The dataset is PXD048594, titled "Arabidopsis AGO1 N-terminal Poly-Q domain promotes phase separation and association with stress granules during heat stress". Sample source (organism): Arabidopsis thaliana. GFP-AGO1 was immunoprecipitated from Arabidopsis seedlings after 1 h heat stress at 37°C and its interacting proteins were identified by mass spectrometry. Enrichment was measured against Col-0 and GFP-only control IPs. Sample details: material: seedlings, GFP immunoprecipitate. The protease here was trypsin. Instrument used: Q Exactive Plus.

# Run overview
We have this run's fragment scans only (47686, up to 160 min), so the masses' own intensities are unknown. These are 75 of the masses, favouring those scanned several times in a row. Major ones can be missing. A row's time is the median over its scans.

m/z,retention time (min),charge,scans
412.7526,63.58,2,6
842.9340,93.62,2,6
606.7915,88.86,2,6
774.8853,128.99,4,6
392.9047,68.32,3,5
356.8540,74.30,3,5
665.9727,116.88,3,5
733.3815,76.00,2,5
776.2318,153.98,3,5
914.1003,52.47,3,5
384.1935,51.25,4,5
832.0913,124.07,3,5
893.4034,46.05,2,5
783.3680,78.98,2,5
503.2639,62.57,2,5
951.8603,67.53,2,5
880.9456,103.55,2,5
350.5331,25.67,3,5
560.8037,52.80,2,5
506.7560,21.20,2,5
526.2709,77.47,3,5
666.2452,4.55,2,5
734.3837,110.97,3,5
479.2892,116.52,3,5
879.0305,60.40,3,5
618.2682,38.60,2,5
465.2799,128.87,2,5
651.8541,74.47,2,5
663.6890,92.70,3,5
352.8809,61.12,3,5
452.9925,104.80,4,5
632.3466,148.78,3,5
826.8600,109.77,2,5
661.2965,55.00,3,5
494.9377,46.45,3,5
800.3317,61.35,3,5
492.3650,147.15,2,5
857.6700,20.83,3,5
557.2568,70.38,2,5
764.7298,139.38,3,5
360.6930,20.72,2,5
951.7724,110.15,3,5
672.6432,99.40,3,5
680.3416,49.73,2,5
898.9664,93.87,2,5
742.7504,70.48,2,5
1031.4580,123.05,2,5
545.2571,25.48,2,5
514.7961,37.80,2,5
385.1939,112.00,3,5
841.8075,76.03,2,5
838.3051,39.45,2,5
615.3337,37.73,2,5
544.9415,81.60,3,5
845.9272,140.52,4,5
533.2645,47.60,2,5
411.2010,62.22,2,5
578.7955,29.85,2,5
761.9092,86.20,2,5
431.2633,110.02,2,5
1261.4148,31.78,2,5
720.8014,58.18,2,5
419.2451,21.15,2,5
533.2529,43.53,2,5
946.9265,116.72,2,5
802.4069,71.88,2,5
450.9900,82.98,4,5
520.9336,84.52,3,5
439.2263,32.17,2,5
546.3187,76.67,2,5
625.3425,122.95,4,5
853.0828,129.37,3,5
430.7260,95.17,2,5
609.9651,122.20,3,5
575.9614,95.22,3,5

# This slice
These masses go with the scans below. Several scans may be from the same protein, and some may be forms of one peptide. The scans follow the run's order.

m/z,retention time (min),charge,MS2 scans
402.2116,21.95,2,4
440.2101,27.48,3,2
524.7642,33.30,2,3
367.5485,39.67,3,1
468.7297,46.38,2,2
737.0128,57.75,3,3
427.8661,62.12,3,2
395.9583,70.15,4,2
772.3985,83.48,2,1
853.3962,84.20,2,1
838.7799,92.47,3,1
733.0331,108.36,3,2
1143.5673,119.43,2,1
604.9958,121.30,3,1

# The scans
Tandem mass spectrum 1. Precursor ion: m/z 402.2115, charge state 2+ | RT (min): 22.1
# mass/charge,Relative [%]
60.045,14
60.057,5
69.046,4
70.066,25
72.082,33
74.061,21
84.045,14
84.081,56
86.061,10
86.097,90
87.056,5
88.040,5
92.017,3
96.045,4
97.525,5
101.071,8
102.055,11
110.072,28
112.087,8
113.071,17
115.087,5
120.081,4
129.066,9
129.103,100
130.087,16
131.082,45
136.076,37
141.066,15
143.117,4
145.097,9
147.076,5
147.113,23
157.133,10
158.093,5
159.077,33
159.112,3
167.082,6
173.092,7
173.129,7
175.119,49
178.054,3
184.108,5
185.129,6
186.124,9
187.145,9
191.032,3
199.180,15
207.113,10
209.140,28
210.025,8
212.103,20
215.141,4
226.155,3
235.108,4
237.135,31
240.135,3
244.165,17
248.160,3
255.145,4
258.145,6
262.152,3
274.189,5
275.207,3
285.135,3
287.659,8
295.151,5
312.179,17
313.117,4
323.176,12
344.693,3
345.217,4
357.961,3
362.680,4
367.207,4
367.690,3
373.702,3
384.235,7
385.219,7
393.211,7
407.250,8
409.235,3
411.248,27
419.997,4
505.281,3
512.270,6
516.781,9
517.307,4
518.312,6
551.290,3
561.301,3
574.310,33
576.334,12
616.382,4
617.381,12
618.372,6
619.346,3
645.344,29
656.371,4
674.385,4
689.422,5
Shortlist:
1. GTAYVHR (0.99)
Protein: Eukaryotic translation initiation factor 4G (EIF4G, Q76E23)
Fragment assignments: 175.119 -> y1 | 312.179 -> y2 | 411.248 -> y3 | 574.310 -> y4 | 287.659 -> y4(2+) | 645.344 -> y5 | 323.176 -> y5(2+) | 373.702 -> y6(2+) | 159.077 -> b2 | 158.093 -> y1-NH3 | 295.151 -> y2-NH3 | 141.066 -> b2-H2O | 212.103 -> b3-H2O | 131.082 -> a2 | 393.211 -> p-H2O(2+) | 72.082 -> Imm-V | 74.061 -> Imm-T | 110.072 -> Imm-H | 112.087 -> Imm-R-NH3 | 136.076 -> Imm-Y

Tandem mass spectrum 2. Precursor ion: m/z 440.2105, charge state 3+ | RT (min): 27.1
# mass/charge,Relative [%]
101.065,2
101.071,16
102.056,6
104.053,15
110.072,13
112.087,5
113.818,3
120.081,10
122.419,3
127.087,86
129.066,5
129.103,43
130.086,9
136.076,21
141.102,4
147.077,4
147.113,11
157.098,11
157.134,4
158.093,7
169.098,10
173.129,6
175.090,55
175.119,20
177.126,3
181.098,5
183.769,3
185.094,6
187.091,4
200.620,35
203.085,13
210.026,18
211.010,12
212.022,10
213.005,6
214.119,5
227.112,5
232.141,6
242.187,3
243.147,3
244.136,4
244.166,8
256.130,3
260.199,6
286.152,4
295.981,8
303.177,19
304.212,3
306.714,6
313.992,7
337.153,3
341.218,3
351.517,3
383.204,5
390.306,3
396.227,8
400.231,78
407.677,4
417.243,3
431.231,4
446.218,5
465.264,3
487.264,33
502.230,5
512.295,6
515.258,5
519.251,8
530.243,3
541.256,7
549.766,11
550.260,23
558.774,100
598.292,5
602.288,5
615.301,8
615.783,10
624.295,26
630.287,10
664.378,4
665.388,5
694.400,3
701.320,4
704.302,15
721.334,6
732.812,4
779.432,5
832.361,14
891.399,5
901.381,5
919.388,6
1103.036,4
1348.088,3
Shortlist:
1. AMSREEQSPAGR (0.99)
Protein: Putative RNA-binding protein (RBGD2, O22791)
Fragment assignments: 175.119 -> y1 | 232.141 -> y2 | 303.177 -> y3 | 400.231 -> y4 | 200.620 -> y4(2+) | 487.264 -> y5 | 244.136 -> y5(2+) | 515.258 -> y9(2+) | 558.774 -> y10(2+) | 624.295 -> y11(2+) | 203.085 -> b2 | 446.218 -> b4 | 704.302 -> b6 | 832.361 -> b7 | 919.388 -> b8 | 158.093 -> y1-NH3 | 286.152 -> y3-NH3 | 383.204 -> y4-NH3 | 598.292 -> y6-NH3 | 549.766 -> y10-H2O(2+) | 550.260 -> y10-NH3(2+) | 615.783 -> y11-NH3(2+) | 407.677 -> b7-H2O(2+) | 901.381 -> b8-H2O | 175.090 -> a2 | 891.399 -> a8 | 129.066 -> int(AG) | 141.102 -> int(PA-CO) | 157.098 -> int(SP-CO) | 169.098 -> int(PA) | 185.094 -> int(SP) | 256.130 -> int(SPA) | 502.230 -> int(SREE) | 101.071 -> Imm-Q | 102.056 -> Imm-E | 104.053 -> Imm-M | 112.087 -> Imm-R-NH3

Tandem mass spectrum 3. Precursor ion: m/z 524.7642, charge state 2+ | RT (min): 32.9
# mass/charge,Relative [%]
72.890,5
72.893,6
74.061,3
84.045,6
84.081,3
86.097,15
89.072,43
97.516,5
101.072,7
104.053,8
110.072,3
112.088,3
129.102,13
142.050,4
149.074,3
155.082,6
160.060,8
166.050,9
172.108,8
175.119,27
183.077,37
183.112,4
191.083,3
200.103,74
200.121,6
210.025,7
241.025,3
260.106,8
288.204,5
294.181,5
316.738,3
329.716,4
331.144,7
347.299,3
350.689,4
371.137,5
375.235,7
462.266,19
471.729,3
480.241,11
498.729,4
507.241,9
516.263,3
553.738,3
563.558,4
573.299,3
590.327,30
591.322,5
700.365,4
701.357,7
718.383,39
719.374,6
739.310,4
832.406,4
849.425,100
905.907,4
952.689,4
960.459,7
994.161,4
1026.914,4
Shortlist:
1. AQMQQSSLR (0.99)
Protein: Eukaryotic translation initiation factor 4G (EIF4G, Q76E23)
Fragment assignments: 175.119 -> y1 | 288.204 -> y2 | 375.235 -> y3 | 462.266 -> y4 | 590.327 -> y5 | 718.383 -> y6 | 849.425 -> y7 | 200.103 -> b2 | 331.144 -> b3 | 573.299 -> y5-NH3 | 701.357 -> y6-NH3 | 350.689 -> y6-H2O(2+) | 832.406 -> y7-NH3 | 960.459 -> y8-NH3 | 480.241 -> y8-H2O(2+) | 183.077 -> b2-NH3 | 172.108 -> a2 | 260.106 -> int(QM) | 84.045 -> Imm-Q-NH3 | 86.097 -> Imm-L/I | 101.072 -> Imm-Q | 104.053 -> Imm-M | 112.088 -> Imm-R-NH3

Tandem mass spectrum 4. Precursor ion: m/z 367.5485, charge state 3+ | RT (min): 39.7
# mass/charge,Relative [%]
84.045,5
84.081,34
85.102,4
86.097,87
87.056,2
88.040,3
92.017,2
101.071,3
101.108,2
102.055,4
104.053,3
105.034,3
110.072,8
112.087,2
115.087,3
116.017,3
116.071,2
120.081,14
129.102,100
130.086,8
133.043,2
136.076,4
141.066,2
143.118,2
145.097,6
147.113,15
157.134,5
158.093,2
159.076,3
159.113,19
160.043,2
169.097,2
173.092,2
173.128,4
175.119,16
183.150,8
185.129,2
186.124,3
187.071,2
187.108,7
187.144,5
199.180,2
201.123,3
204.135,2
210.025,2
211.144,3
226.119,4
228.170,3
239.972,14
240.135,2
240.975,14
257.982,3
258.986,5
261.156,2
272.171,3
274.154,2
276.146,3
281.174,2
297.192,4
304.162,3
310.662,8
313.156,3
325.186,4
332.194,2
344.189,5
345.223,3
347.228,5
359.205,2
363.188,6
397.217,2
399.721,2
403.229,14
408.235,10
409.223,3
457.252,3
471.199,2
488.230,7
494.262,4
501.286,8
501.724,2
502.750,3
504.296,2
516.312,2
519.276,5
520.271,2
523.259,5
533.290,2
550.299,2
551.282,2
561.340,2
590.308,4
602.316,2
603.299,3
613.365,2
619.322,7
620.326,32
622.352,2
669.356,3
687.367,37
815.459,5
Shortlist:
1. VSVKPAGVSEK (0.99)
Protein: Eukaryotic translation initiation factor 4G (EIF4G, Q76E23)
Fragment assignments: 147.113 -> y1 | 363.188 -> y3 | 519.276 -> y5 | 590.308 -> y6 | 687.367 -> y7 | 344.189 -> y7(2+) | 815.459 -> y8 | 408.235 -> y8(2+) | 501.286 -> y10(2+) | 187.108 -> b2 | 129.102 -> y1-H2O | 130.086 -> y1-NH3 | 173.092 -> y3-H2O(2+) | 669.356 -> y7-H2O | 399.721 -> y8-NH3(2+) | 169.097 -> b2-H2O | 622.352 -> b7-NH3 | 159.113 -> a2 | 226.119 -> int(PAG) | 297.192 -> int(KPA) | 325.186 -> int(PAGV) | 84.045 -> Imm-E-H2O | 84.081 -> Imm-K-NH3 | 101.108 -> Imm-K | 102.055 -> Imm-E
Looks chimeric with: KAQC[Carbamidomethyl]PIVER (3+, m/z 367.53): 175.119 -> y1 | 304.162 -> y2 | 403.229 -> y3 | 488.230 -> b4 | 516.312 -> y4 | 613.365 -> y5

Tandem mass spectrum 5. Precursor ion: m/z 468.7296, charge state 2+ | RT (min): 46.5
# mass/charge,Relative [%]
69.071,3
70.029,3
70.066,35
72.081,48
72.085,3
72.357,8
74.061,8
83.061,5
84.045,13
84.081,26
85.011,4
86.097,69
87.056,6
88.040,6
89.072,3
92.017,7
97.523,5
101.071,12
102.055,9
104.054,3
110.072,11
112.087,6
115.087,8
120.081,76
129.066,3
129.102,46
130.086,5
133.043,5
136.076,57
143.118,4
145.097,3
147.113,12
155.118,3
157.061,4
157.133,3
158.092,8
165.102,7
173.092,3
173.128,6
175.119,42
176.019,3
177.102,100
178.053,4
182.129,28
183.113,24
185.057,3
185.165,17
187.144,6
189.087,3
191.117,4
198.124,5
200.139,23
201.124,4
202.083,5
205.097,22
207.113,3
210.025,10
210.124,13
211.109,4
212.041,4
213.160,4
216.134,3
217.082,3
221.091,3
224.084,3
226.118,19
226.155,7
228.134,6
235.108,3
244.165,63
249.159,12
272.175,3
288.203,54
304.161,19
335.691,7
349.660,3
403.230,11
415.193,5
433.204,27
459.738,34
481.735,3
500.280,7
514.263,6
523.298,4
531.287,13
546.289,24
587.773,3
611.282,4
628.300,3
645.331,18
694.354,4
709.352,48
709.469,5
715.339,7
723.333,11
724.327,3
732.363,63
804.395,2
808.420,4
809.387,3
Shortlist:
1. GFSNQDIR (0.99)
Protein: Eukaryotic translation initiation factor 4G (EIF4G, Q76E23)
Fragment assignments: 175.119 -> y1 | 288.203 -> y2 | 403.230 -> y3 | 531.287 -> y4 | 645.331 -> y5 | 732.363 -> y6 | 205.097 -> b2 | 158.092 -> y1-NH3 | 514.263 -> y4-NH3 | 628.300 -> y5-NH3 | 715.339 -> y6-NH3 | 177.102 -> a2 | 84.045 -> Imm-Q-NH3 | 86.097 -> Imm-L/I | 87.056 -> Imm-N | 88.040 -> Imm-D | 101.071 -> Imm-Q | 112.087 -> Imm-R-NH3 | 120.081 -> Imm-F
Looks chimeric with: QVYIEER (2+, m/z 468.74): 228.134 -> b2 | 304.161 -> y2 | 433.204 -> y3 | 546.289 -> y4 | 709.352 -> y5 | 808.420 -> y6

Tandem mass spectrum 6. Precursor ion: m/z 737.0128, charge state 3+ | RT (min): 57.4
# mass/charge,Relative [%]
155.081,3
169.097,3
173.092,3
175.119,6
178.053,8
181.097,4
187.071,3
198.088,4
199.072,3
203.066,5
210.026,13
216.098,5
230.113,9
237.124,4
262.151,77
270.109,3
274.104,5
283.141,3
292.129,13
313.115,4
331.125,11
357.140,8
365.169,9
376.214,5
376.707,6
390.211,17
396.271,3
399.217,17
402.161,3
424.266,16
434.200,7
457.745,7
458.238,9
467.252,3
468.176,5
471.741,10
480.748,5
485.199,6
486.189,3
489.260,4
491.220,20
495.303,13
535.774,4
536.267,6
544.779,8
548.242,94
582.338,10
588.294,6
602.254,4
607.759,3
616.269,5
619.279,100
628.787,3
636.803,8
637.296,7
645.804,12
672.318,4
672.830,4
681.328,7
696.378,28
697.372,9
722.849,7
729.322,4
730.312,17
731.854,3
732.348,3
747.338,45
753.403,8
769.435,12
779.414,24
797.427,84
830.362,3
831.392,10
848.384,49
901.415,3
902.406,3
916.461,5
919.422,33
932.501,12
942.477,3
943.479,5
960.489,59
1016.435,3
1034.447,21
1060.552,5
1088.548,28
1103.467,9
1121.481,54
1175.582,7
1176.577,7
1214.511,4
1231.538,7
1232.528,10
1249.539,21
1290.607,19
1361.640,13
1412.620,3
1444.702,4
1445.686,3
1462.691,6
Shortlist:
1. RPAVASNTYQSDATQAGGGDSR (0.99)
Protein: Eukaryotic translation initiation factor 4G (EIF4G, Q76E23)
Fragment assignments: 175.119 -> y1 | 262.151 -> y2 | 434.200 -> y4 | 491.220 -> y5 | 548.242 -> y6 | 619.279 -> y7 | 747.338 -> y8 | 848.384 -> y9 | 919.422 -> y10 | 1034.447 -> y11 | 1121.481 -> y12 | 1249.539 -> y13 | 424.266 -> b4 | 495.303 -> b5 | 582.338 -> b6 | 696.378 -> b7 | 797.427 -> b8 | 399.217 -> b8(2+) | 960.489 -> b9 | 480.748 -> b9(2+) | 1088.548 -> b10 | 544.779 -> b10(2+) | 1175.582 -> b11 | 588.294 -> b11(2+) | 1290.607 -> b12 | 645.804 -> b12(2+) | 1361.640 -> b13 | 681.328 -> b13(2+) | 1462.691 -> b14 | 731.854 -> b14(2+) | 831.392 -> b16(2+) | 602.254 -> y7-NH3 | 729.322 -> y8-H2O | 730.312 -> y8-NH3 | 365.169 -> y8-H2O(2+) | 901.415 -> y10-H2O | 1016.435 -> y11-H2O | 1103.467 -> y12-H2O | 1231.538 -> y13-H2O | 616.269 -> y13-H2O(2+) | 779.414 -> b8-H2O | 390.211 -> b8-H2O(2+) | 942.477 -> b9-H2O | 471.741 -> b9-H2O(2+) | 535.774 -> b10-H2O(2+) | 536.267 -> b10-NH3(2+) | 636.803 -> b12-H2O(2+) | 637.296 -> b12-NH3(2+) | 672.318 -> b13-H2O(2+) | 722.849 -> b14-H2O(2+) | 396.271 -> a4 | 769.435 -> a8 | 1060.552 -> a10 | 155.081 -> int(AT-H2O) | 169.097 -> int(PA) | 173.092 -> int(AT) | 187.071 -> int(DA) | 198.088 -> int(NT-H2O) | 203.066 -> int(SD) | 216.098 -> int(NT) | 230.113 -> int(TQ) | 274.104 -> int(SDA) | 292.129 -> int(YQ) | 313.115 -> int(QSD-H2O) | 331.125 -> int(QSD) | 402.161 -> int(QSDA) | 1176.577 -> b11 13C

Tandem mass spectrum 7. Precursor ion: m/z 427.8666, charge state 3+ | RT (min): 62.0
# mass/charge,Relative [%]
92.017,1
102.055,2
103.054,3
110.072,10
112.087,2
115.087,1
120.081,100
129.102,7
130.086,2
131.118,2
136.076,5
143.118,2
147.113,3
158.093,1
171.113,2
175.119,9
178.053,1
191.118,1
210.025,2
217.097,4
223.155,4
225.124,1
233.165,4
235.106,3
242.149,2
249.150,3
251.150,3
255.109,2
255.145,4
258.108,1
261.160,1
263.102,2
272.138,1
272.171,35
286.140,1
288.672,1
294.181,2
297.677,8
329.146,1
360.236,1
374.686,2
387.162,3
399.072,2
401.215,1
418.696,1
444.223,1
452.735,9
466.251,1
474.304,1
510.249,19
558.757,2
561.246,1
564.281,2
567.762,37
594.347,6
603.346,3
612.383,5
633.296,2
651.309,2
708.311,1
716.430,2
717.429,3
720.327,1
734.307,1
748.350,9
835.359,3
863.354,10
Shortlist:
1. FDDRPSYEPR (0.99)
Protein: Eukaryotic translation initiation factor 4G (EIF4G, Q76E23)
Fragment assignments: 175.119 -> y1 | 272.171 -> y2 | 401.215 -> y3 | 564.281 -> y4 | 651.309 -> y5 | 374.686 -> y6(2+) | 452.735 -> y7(2+) | 510.249 -> y8(2+) | 567.762 -> y9(2+) | 263.102 -> b2 | 158.093 -> y1-NH3 | 255.145 -> y2-NH3 | 633.296 -> y5-H2O | 444.223 -> y7-NH3(2+) | 558.757 -> y9-H2O(2+) | 235.106 -> a2 | 272.138 -> int(DR) | 387.162 -> int(DDR) | 102.055 -> Imm-E | 112.087 -> Imm-R-NH3 | 120.081 -> Imm-F | 136.076 -> Imm-Y

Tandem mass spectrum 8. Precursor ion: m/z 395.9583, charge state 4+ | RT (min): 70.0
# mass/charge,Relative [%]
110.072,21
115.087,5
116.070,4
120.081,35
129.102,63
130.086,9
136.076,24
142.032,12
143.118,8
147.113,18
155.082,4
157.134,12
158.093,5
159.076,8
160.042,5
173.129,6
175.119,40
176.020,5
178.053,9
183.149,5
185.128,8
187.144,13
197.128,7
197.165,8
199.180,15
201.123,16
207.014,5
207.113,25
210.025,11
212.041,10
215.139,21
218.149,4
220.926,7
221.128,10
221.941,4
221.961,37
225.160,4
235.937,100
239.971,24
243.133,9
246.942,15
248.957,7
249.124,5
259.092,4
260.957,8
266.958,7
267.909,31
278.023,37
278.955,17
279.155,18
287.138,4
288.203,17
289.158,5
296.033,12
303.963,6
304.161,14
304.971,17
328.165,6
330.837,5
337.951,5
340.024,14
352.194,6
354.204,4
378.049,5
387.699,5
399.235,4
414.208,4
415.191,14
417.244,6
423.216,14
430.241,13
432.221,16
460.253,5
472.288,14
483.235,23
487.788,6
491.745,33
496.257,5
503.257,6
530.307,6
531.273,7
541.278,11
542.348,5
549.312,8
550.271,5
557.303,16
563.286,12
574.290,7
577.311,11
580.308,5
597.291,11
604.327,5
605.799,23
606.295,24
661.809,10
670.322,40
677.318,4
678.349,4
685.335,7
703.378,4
Shortlist:
1. KIEEVHRDAAQER (0.99)
Protein: Eukaryotic translation initiation factor 4G (EIF4G, Q76E23)
Fragment assignments: 175.119 -> y1 | 304.161 -> y2 | 432.221 -> y3 | 503.257 -> y4 | 574.290 -> y5 | 423.216 -> y7(2+) | 491.745 -> y8(2+) | 328.165 -> y8(3+) | 541.278 -> y9(2+) | 605.799 -> y10(2+) | 670.322 -> y11(2+) | 158.093 -> y1-NH3 | 287.138 -> y2-NH3 | 414.208 -> y3-H2O | 415.191 -> y3-NH3 | 483.235 -> y8-NH3(2+) | 597.291 -> y10-NH3(2+) | 661.809 -> y11-NH3(2+) | 225.160 -> b2-NH3 | 354.204 -> b3-NH3 | 531.273 -> b9-NH3(2+) | 110.072 -> Imm-H | 606.295 -> y10(2+) 13C

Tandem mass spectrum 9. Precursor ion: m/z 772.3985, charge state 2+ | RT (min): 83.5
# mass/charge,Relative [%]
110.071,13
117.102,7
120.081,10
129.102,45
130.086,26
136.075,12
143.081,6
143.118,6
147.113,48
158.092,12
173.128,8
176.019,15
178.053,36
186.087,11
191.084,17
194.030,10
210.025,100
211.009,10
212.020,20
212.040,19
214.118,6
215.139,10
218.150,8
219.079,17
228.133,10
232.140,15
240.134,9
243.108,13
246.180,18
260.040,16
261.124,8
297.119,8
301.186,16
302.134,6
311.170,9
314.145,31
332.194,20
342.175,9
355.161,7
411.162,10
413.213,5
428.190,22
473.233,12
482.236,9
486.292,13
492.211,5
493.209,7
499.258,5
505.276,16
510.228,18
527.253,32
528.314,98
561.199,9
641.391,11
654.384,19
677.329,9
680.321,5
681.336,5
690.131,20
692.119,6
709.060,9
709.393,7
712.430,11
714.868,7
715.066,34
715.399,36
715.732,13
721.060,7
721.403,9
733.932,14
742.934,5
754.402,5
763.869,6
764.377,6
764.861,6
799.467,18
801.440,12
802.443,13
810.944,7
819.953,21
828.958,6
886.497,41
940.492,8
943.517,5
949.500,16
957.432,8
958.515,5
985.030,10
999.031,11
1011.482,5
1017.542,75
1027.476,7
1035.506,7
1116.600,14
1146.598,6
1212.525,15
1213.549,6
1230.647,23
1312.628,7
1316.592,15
Shortlist:
1. NAQNVMSSALPVNAK (0.99)
Protein: Eukaryotic translation initiation factor 4G (EIF4G, Q76E23)
Fragment assignments: 147.113 -> y1 | 218.150 -> y2 | 332.194 -> y3 | 528.314 -> y5 | 641.391 -> y6 | 712.430 -> y7 | 799.467 -> y8 | 886.497 -> y9 | 1017.542 -> y10 | 1116.600 -> y11 | 1230.647 -> y12 | 186.087 -> b2 | 314.145 -> b3 | 428.190 -> b4 | 527.253 -> b5 | 129.102 -> y1-H2O | 130.086 -> y1-NH3 | 297.119 -> b3-NH3 | 411.162 -> b4-NH3 | 510.228 -> b5-NH3 | 158.092 -> a2 | 499.258 -> a5 | 311.170 -> int(PVN) | 342.175 -> int(QNV) | 413.213 -> int(AQNV)

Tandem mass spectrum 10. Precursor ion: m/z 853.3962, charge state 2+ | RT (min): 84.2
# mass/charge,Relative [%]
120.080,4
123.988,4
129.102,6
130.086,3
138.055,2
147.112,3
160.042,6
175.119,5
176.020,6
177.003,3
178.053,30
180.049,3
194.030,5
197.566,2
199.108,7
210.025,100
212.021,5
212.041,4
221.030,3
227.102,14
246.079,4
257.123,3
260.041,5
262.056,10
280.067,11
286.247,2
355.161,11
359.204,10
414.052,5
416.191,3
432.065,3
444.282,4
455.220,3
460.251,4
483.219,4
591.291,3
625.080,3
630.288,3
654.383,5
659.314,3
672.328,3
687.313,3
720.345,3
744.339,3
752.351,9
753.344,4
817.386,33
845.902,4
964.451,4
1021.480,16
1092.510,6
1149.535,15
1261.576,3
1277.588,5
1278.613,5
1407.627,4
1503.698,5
Shortlist:
1. TTPEQGAGFPEMTPSR (0.99)
Protein: ARF guanine-nucleotide exchange factor GNOM (GN, Q42510)
Fragment assignments: 175.119 -> y1 | 359.204 -> y3 | 460.251 -> y4 | 591.291 -> y5 | 720.345 -> y6 | 817.386 -> y7 | 964.451 -> y8 | 1021.480 -> y9 | 1092.510 -> y10 | 1149.535 -> y11 | 1277.588 -> y12 | 1503.698 -> y14 | 752.351 -> y14(2+) | 630.288 -> y12-H2O(2+) | 257.123 -> int(QGA) | 355.161 -> int(PEQ) | 483.219 -> int(PEQGA) | 120.080 -> Imm-F

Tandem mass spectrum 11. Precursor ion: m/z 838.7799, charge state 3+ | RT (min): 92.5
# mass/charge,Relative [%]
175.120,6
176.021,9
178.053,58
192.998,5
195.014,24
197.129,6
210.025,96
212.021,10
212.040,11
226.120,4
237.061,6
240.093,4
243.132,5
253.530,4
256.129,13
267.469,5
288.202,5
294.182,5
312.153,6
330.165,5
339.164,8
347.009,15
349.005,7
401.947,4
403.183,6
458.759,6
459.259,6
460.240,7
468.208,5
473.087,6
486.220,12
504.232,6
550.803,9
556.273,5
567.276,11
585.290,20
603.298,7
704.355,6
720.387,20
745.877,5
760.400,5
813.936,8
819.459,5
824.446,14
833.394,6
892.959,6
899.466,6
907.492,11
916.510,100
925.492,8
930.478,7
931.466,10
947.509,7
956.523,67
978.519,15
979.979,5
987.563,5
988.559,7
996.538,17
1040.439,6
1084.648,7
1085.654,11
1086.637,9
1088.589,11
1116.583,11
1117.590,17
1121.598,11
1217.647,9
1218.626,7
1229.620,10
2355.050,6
Shortlist:
1. SSVETVPPVKSSVETAPVTTTEIR (0.99)
Protein: Eukaryotic translation initiation factor 4G (EIF4G, Q76E23)
Fragment assignments: 175.120 -> y1 | 288.202 -> y2 | 720.387 -> y6 | 819.459 -> y7 | 916.510 -> y8 | 458.759 -> y8(2+) | 987.563 -> y9 | 1088.589 -> y10 | 1217.647 -> y11 | 745.877 -> y14(2+) | 956.523 -> y18(2+) | 403.183 -> b4 | 504.232 -> b5 | 603.298 -> b6 | 899.466 -> y8-NH3 | 947.509 -> y18-H2O(2+) | 256.129 -> b3-H2O | 486.220 -> b5-H2O | 585.290 -> b6-H2O | 294.182 -> int(VPP) | 312.153 -> int(VET-H2O) | 330.165 -> int(VET) | 459.259 -> y8(2+) 13C

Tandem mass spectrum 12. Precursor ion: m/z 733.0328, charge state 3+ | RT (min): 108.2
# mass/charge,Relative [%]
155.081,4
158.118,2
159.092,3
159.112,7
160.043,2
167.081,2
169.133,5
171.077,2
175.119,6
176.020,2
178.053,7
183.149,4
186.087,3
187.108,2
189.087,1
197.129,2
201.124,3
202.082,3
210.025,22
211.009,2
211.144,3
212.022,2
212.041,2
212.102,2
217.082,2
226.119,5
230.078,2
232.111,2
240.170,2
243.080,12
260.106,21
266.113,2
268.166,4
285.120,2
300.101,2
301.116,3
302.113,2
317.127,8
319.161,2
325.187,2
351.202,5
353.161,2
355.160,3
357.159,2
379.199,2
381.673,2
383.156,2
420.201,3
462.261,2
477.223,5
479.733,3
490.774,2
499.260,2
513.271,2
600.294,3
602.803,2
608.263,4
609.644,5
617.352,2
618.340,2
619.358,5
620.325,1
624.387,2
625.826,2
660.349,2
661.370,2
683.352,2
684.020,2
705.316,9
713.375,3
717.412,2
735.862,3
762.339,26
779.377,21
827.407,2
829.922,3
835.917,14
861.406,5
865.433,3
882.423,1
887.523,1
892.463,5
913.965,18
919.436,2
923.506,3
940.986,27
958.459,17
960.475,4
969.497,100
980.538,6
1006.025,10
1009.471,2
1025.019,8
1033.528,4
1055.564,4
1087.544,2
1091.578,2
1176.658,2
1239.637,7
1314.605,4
Shortlist:
1. MQGPIISRPMQPVGPMGGMGR (0.99)
Protein: Eukaryotic translation initiation factor 4G (EIF4G, Q76E23)
Fragment assignments: 175.119 -> y1 | 420.201 -> y4 | 477.223 -> y5 | 608.263 -> y6 | 705.316 -> y7 | 353.161 -> y7(2+) | 762.339 -> y8 | 381.673 -> y8(2+) | 861.406 -> y9 | 958.459 -> y10 | 479.733 -> y10(2+) | 1314.605 -> y13 | 735.862 -> y14(2+) | 779.377 -> y15(2+) | 835.917 -> y16(2+) | 892.463 -> y17(2+) | 940.986 -> y18(2+) | 969.497 -> y19(2+) | 1033.528 -> y20(2+) | 260.106 -> b2 | 317.127 -> b3 | 980.538 -> b9 | 490.774 -> b9(2+) | 1239.637 -> b11 | 620.325 -> b11(2+) | 827.407 -> y16-NH3(2+) | 1025.019 -> y20-NH3(2+) | 243.080 -> b2-NH3 | 300.101 -> b3-NH3 | 232.111 -> a2 | 155.081 -> int(GP) | 169.133 -> int(PV-CO) | 183.149 -> int(PI-CO) | 186.087 -> int(QG) | 197.129 -> int(PV) | 201.124 -> int(IS) | 211.144 -> int(PI) | 226.119 -> int(QP) | 268.166 -> int(GPI) | 325.187 -> int(QPV) | 351.202 -> int(PVGP) | 357.159 -> int(PMQ)

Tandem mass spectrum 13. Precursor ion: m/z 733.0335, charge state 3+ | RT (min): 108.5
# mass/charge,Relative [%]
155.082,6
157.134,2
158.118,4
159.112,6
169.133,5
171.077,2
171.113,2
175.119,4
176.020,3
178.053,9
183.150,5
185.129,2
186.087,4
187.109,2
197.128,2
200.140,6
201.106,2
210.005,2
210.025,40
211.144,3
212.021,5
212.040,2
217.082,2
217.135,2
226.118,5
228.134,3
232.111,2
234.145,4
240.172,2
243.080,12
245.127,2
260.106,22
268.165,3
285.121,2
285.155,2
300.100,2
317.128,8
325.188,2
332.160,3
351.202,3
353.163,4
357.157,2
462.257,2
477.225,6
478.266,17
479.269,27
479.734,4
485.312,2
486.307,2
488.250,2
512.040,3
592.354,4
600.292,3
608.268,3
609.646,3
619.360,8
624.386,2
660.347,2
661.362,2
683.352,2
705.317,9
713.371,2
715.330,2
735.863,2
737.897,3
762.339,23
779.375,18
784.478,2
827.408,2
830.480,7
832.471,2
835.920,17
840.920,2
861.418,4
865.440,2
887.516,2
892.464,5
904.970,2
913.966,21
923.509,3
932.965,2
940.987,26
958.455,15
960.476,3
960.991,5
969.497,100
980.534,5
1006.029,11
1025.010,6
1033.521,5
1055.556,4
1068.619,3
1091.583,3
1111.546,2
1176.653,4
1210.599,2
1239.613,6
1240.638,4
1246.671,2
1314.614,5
Same precursor as scan 12 and at about the same time. Recurring here: scan 12's y13, y14(2+), y15(2+), y16(2+), y17(2+), y18(2+), y19(2+) and y20(2+).
Shortlist:
1. MQGPIISRPMQPVGPMGGMGR (0.99)
Protein: Eukaryotic translation initiation factor 4G (EIF4G, Q76E23)
Fragment assignments: 175.119 -> y1 | 477.225 -> y5 | 608.268 -> y6 | 705.317 -> y7 | 353.163 -> y7(2+) | 762.339 -> y8 | 958.455 -> y10 | 479.734 -> y10(2+) | 1314.614 -> y13 | 735.863 -> y14(2+) | 779.375 -> y15(2+) | 835.920 -> y16(2+) | 892.464 -> y17(2+) | 940.987 -> y18(2+) | 969.497 -> y19(2+) | 1033.521 -> y20(2+) | 260.106 -> b2 | 317.128 -> b3 | 980.534 -> b9 | 827.408 -> y16-NH3(2+) | 960.991 -> y19-NH3(2+) | 1025.010 -> y20-NH3(2+) | 243.080 -> b2-NH3 | 300.100 -> b3-NH3 | 232.111 -> a2 | 155.082 -> int(GP) | 169.133 -> int(PV-CO) | 183.150 -> int(PI-CO) | 186.087 -> int(QG) | 197.128 -> int(PV) | 211.144 -> int(PI) | 226.118 -> int(QP) | 268.165 -> int(GPI) | 325.188 -> int(QPV) | 351.202 -> int(PVGP) | 357.157 -> int(PMQ)

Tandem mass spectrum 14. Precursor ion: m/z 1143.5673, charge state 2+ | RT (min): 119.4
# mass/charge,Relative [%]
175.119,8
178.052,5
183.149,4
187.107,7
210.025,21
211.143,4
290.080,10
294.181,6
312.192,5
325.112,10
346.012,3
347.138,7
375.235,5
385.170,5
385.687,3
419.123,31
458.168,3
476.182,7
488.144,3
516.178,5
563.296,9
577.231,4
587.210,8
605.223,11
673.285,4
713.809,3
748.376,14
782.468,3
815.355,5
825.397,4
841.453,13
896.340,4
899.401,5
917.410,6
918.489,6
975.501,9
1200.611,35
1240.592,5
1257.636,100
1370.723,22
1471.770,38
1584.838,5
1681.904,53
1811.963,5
Shortlist:
1. SVC[Carbamidomethyl]EEPITLGPQGGLGQGMSIR (0.99)
Protein: Eukaryotic translation initiation factor 4G (EIF4G, Q76E23)
Fragment assignments: 175.119 -> y1 | 375.235 -> y3 | 563.296 -> y5 | 748.376 -> y7 | 918.489 -> y9 | 975.501 -> y10 | 1200.611 -> y12 | 1257.636 -> y13 | 1370.723 -> y14 | 1471.770 -> y15 | 1584.838 -> y16 | 1681.904 -> y17 | 841.453 -> y17(2+) | 187.107 -> b2 | 347.138 -> b3 | 476.182 -> b4 | 605.223 -> b5 | 815.355 -> b7 | 1240.592 -> y13-NH3 | 458.168 -> b4-H2O | 587.210 -> b5-H2O | 577.231 -> a5 | 183.149 -> int(PI-CO) | 211.143 -> int(PI) | 290.080 -> int(C[Carbamidomethyl]E) | 294.181 -> int(PIT-H2O) | 312.192 -> int(PIT) | 419.123 -> int(C[Carbamidomethyl]EE) | 516.178 -> int(C[Carbamidomethyl]EEP)

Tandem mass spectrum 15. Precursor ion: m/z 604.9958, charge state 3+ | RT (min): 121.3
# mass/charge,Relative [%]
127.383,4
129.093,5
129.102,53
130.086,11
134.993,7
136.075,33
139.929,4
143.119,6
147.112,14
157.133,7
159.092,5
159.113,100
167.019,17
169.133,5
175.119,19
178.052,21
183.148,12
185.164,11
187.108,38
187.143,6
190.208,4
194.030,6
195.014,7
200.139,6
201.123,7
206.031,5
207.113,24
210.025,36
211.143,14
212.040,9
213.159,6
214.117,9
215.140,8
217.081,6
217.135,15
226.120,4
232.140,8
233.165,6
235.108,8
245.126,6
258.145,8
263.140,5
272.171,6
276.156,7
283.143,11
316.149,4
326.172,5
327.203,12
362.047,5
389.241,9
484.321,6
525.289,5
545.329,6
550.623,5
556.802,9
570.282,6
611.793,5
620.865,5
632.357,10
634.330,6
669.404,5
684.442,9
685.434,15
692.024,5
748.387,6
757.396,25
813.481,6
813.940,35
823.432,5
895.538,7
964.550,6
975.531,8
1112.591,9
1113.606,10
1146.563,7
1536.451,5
Shortlist:
1. SVISDAKHETLSGVLEK (0.99)
Protein: Eukaryotic translation initiation factor 4G (EIF4G, Q76E23)
Fragment assignments: 147.112 -> y1 | 276.156 -> y2 | 389.241 -> y3 | 545.329 -> y5 | 632.357 -> y6 | 975.531 -> y9 | 1112.591 -> y10 | 556.802 -> y10(2+) | 757.396 -> y14(2+) | 813.940 -> y15(2+) | 187.108 -> b2 | 129.102 -> y1-H2O | 130.086 -> y1-NH3 | 258.145 -> y2-H2O | 748.387 -> y14-H2O(2+) | 159.113 -> a2 | 316.149 -> int(ISD)

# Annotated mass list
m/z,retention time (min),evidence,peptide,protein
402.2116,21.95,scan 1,GTAYVHR,EIF4G
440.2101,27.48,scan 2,AMSREEQSPAGR,RBGD2
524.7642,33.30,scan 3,AQMQQSSLR,EIF4G
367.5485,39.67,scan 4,VSVKPAGVSEK,EIF4G
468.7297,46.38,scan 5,GFSNQDIR,EIF4G
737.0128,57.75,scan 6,RPAVASNTYQSDATQAGGGDSR,EIF4G
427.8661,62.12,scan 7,FDDRPSYEPR,EIF4G
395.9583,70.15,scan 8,KIEEVHRDAAQER,EIF4G
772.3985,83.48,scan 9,NAQNVMSSALPVNAK,EIF4G
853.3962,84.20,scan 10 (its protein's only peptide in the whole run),TTPEQGAGFPEMTPSR,GN (rests on one peptide)
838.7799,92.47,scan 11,SSVETVPPVKSSVETAPVTTTEIR,EIF4G
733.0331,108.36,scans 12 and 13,MQGPIISRPMQPVGPMGGMGR,EIF4G
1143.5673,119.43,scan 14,SVC[Carbamidomethyl]EEPITLGPQGGLGQGMSIR,EIF4G
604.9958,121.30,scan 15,SVISDAKHETLSGVLEK,EIF4G

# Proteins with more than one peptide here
- Scans 1, 3, 4, 5, 6, 7, 8, 9, 11, 12, 13, 14 and 15: 12 peptides of Eukaryotic translation initiation factor 4G (EIF4G, Q76E23). These scans cover residues 191-199, 504-529, 589-612, 733-749, 1026-1046, 1331-1343, 1395-1412, 1420-1463 and 1492-1498 of its 1727 residues.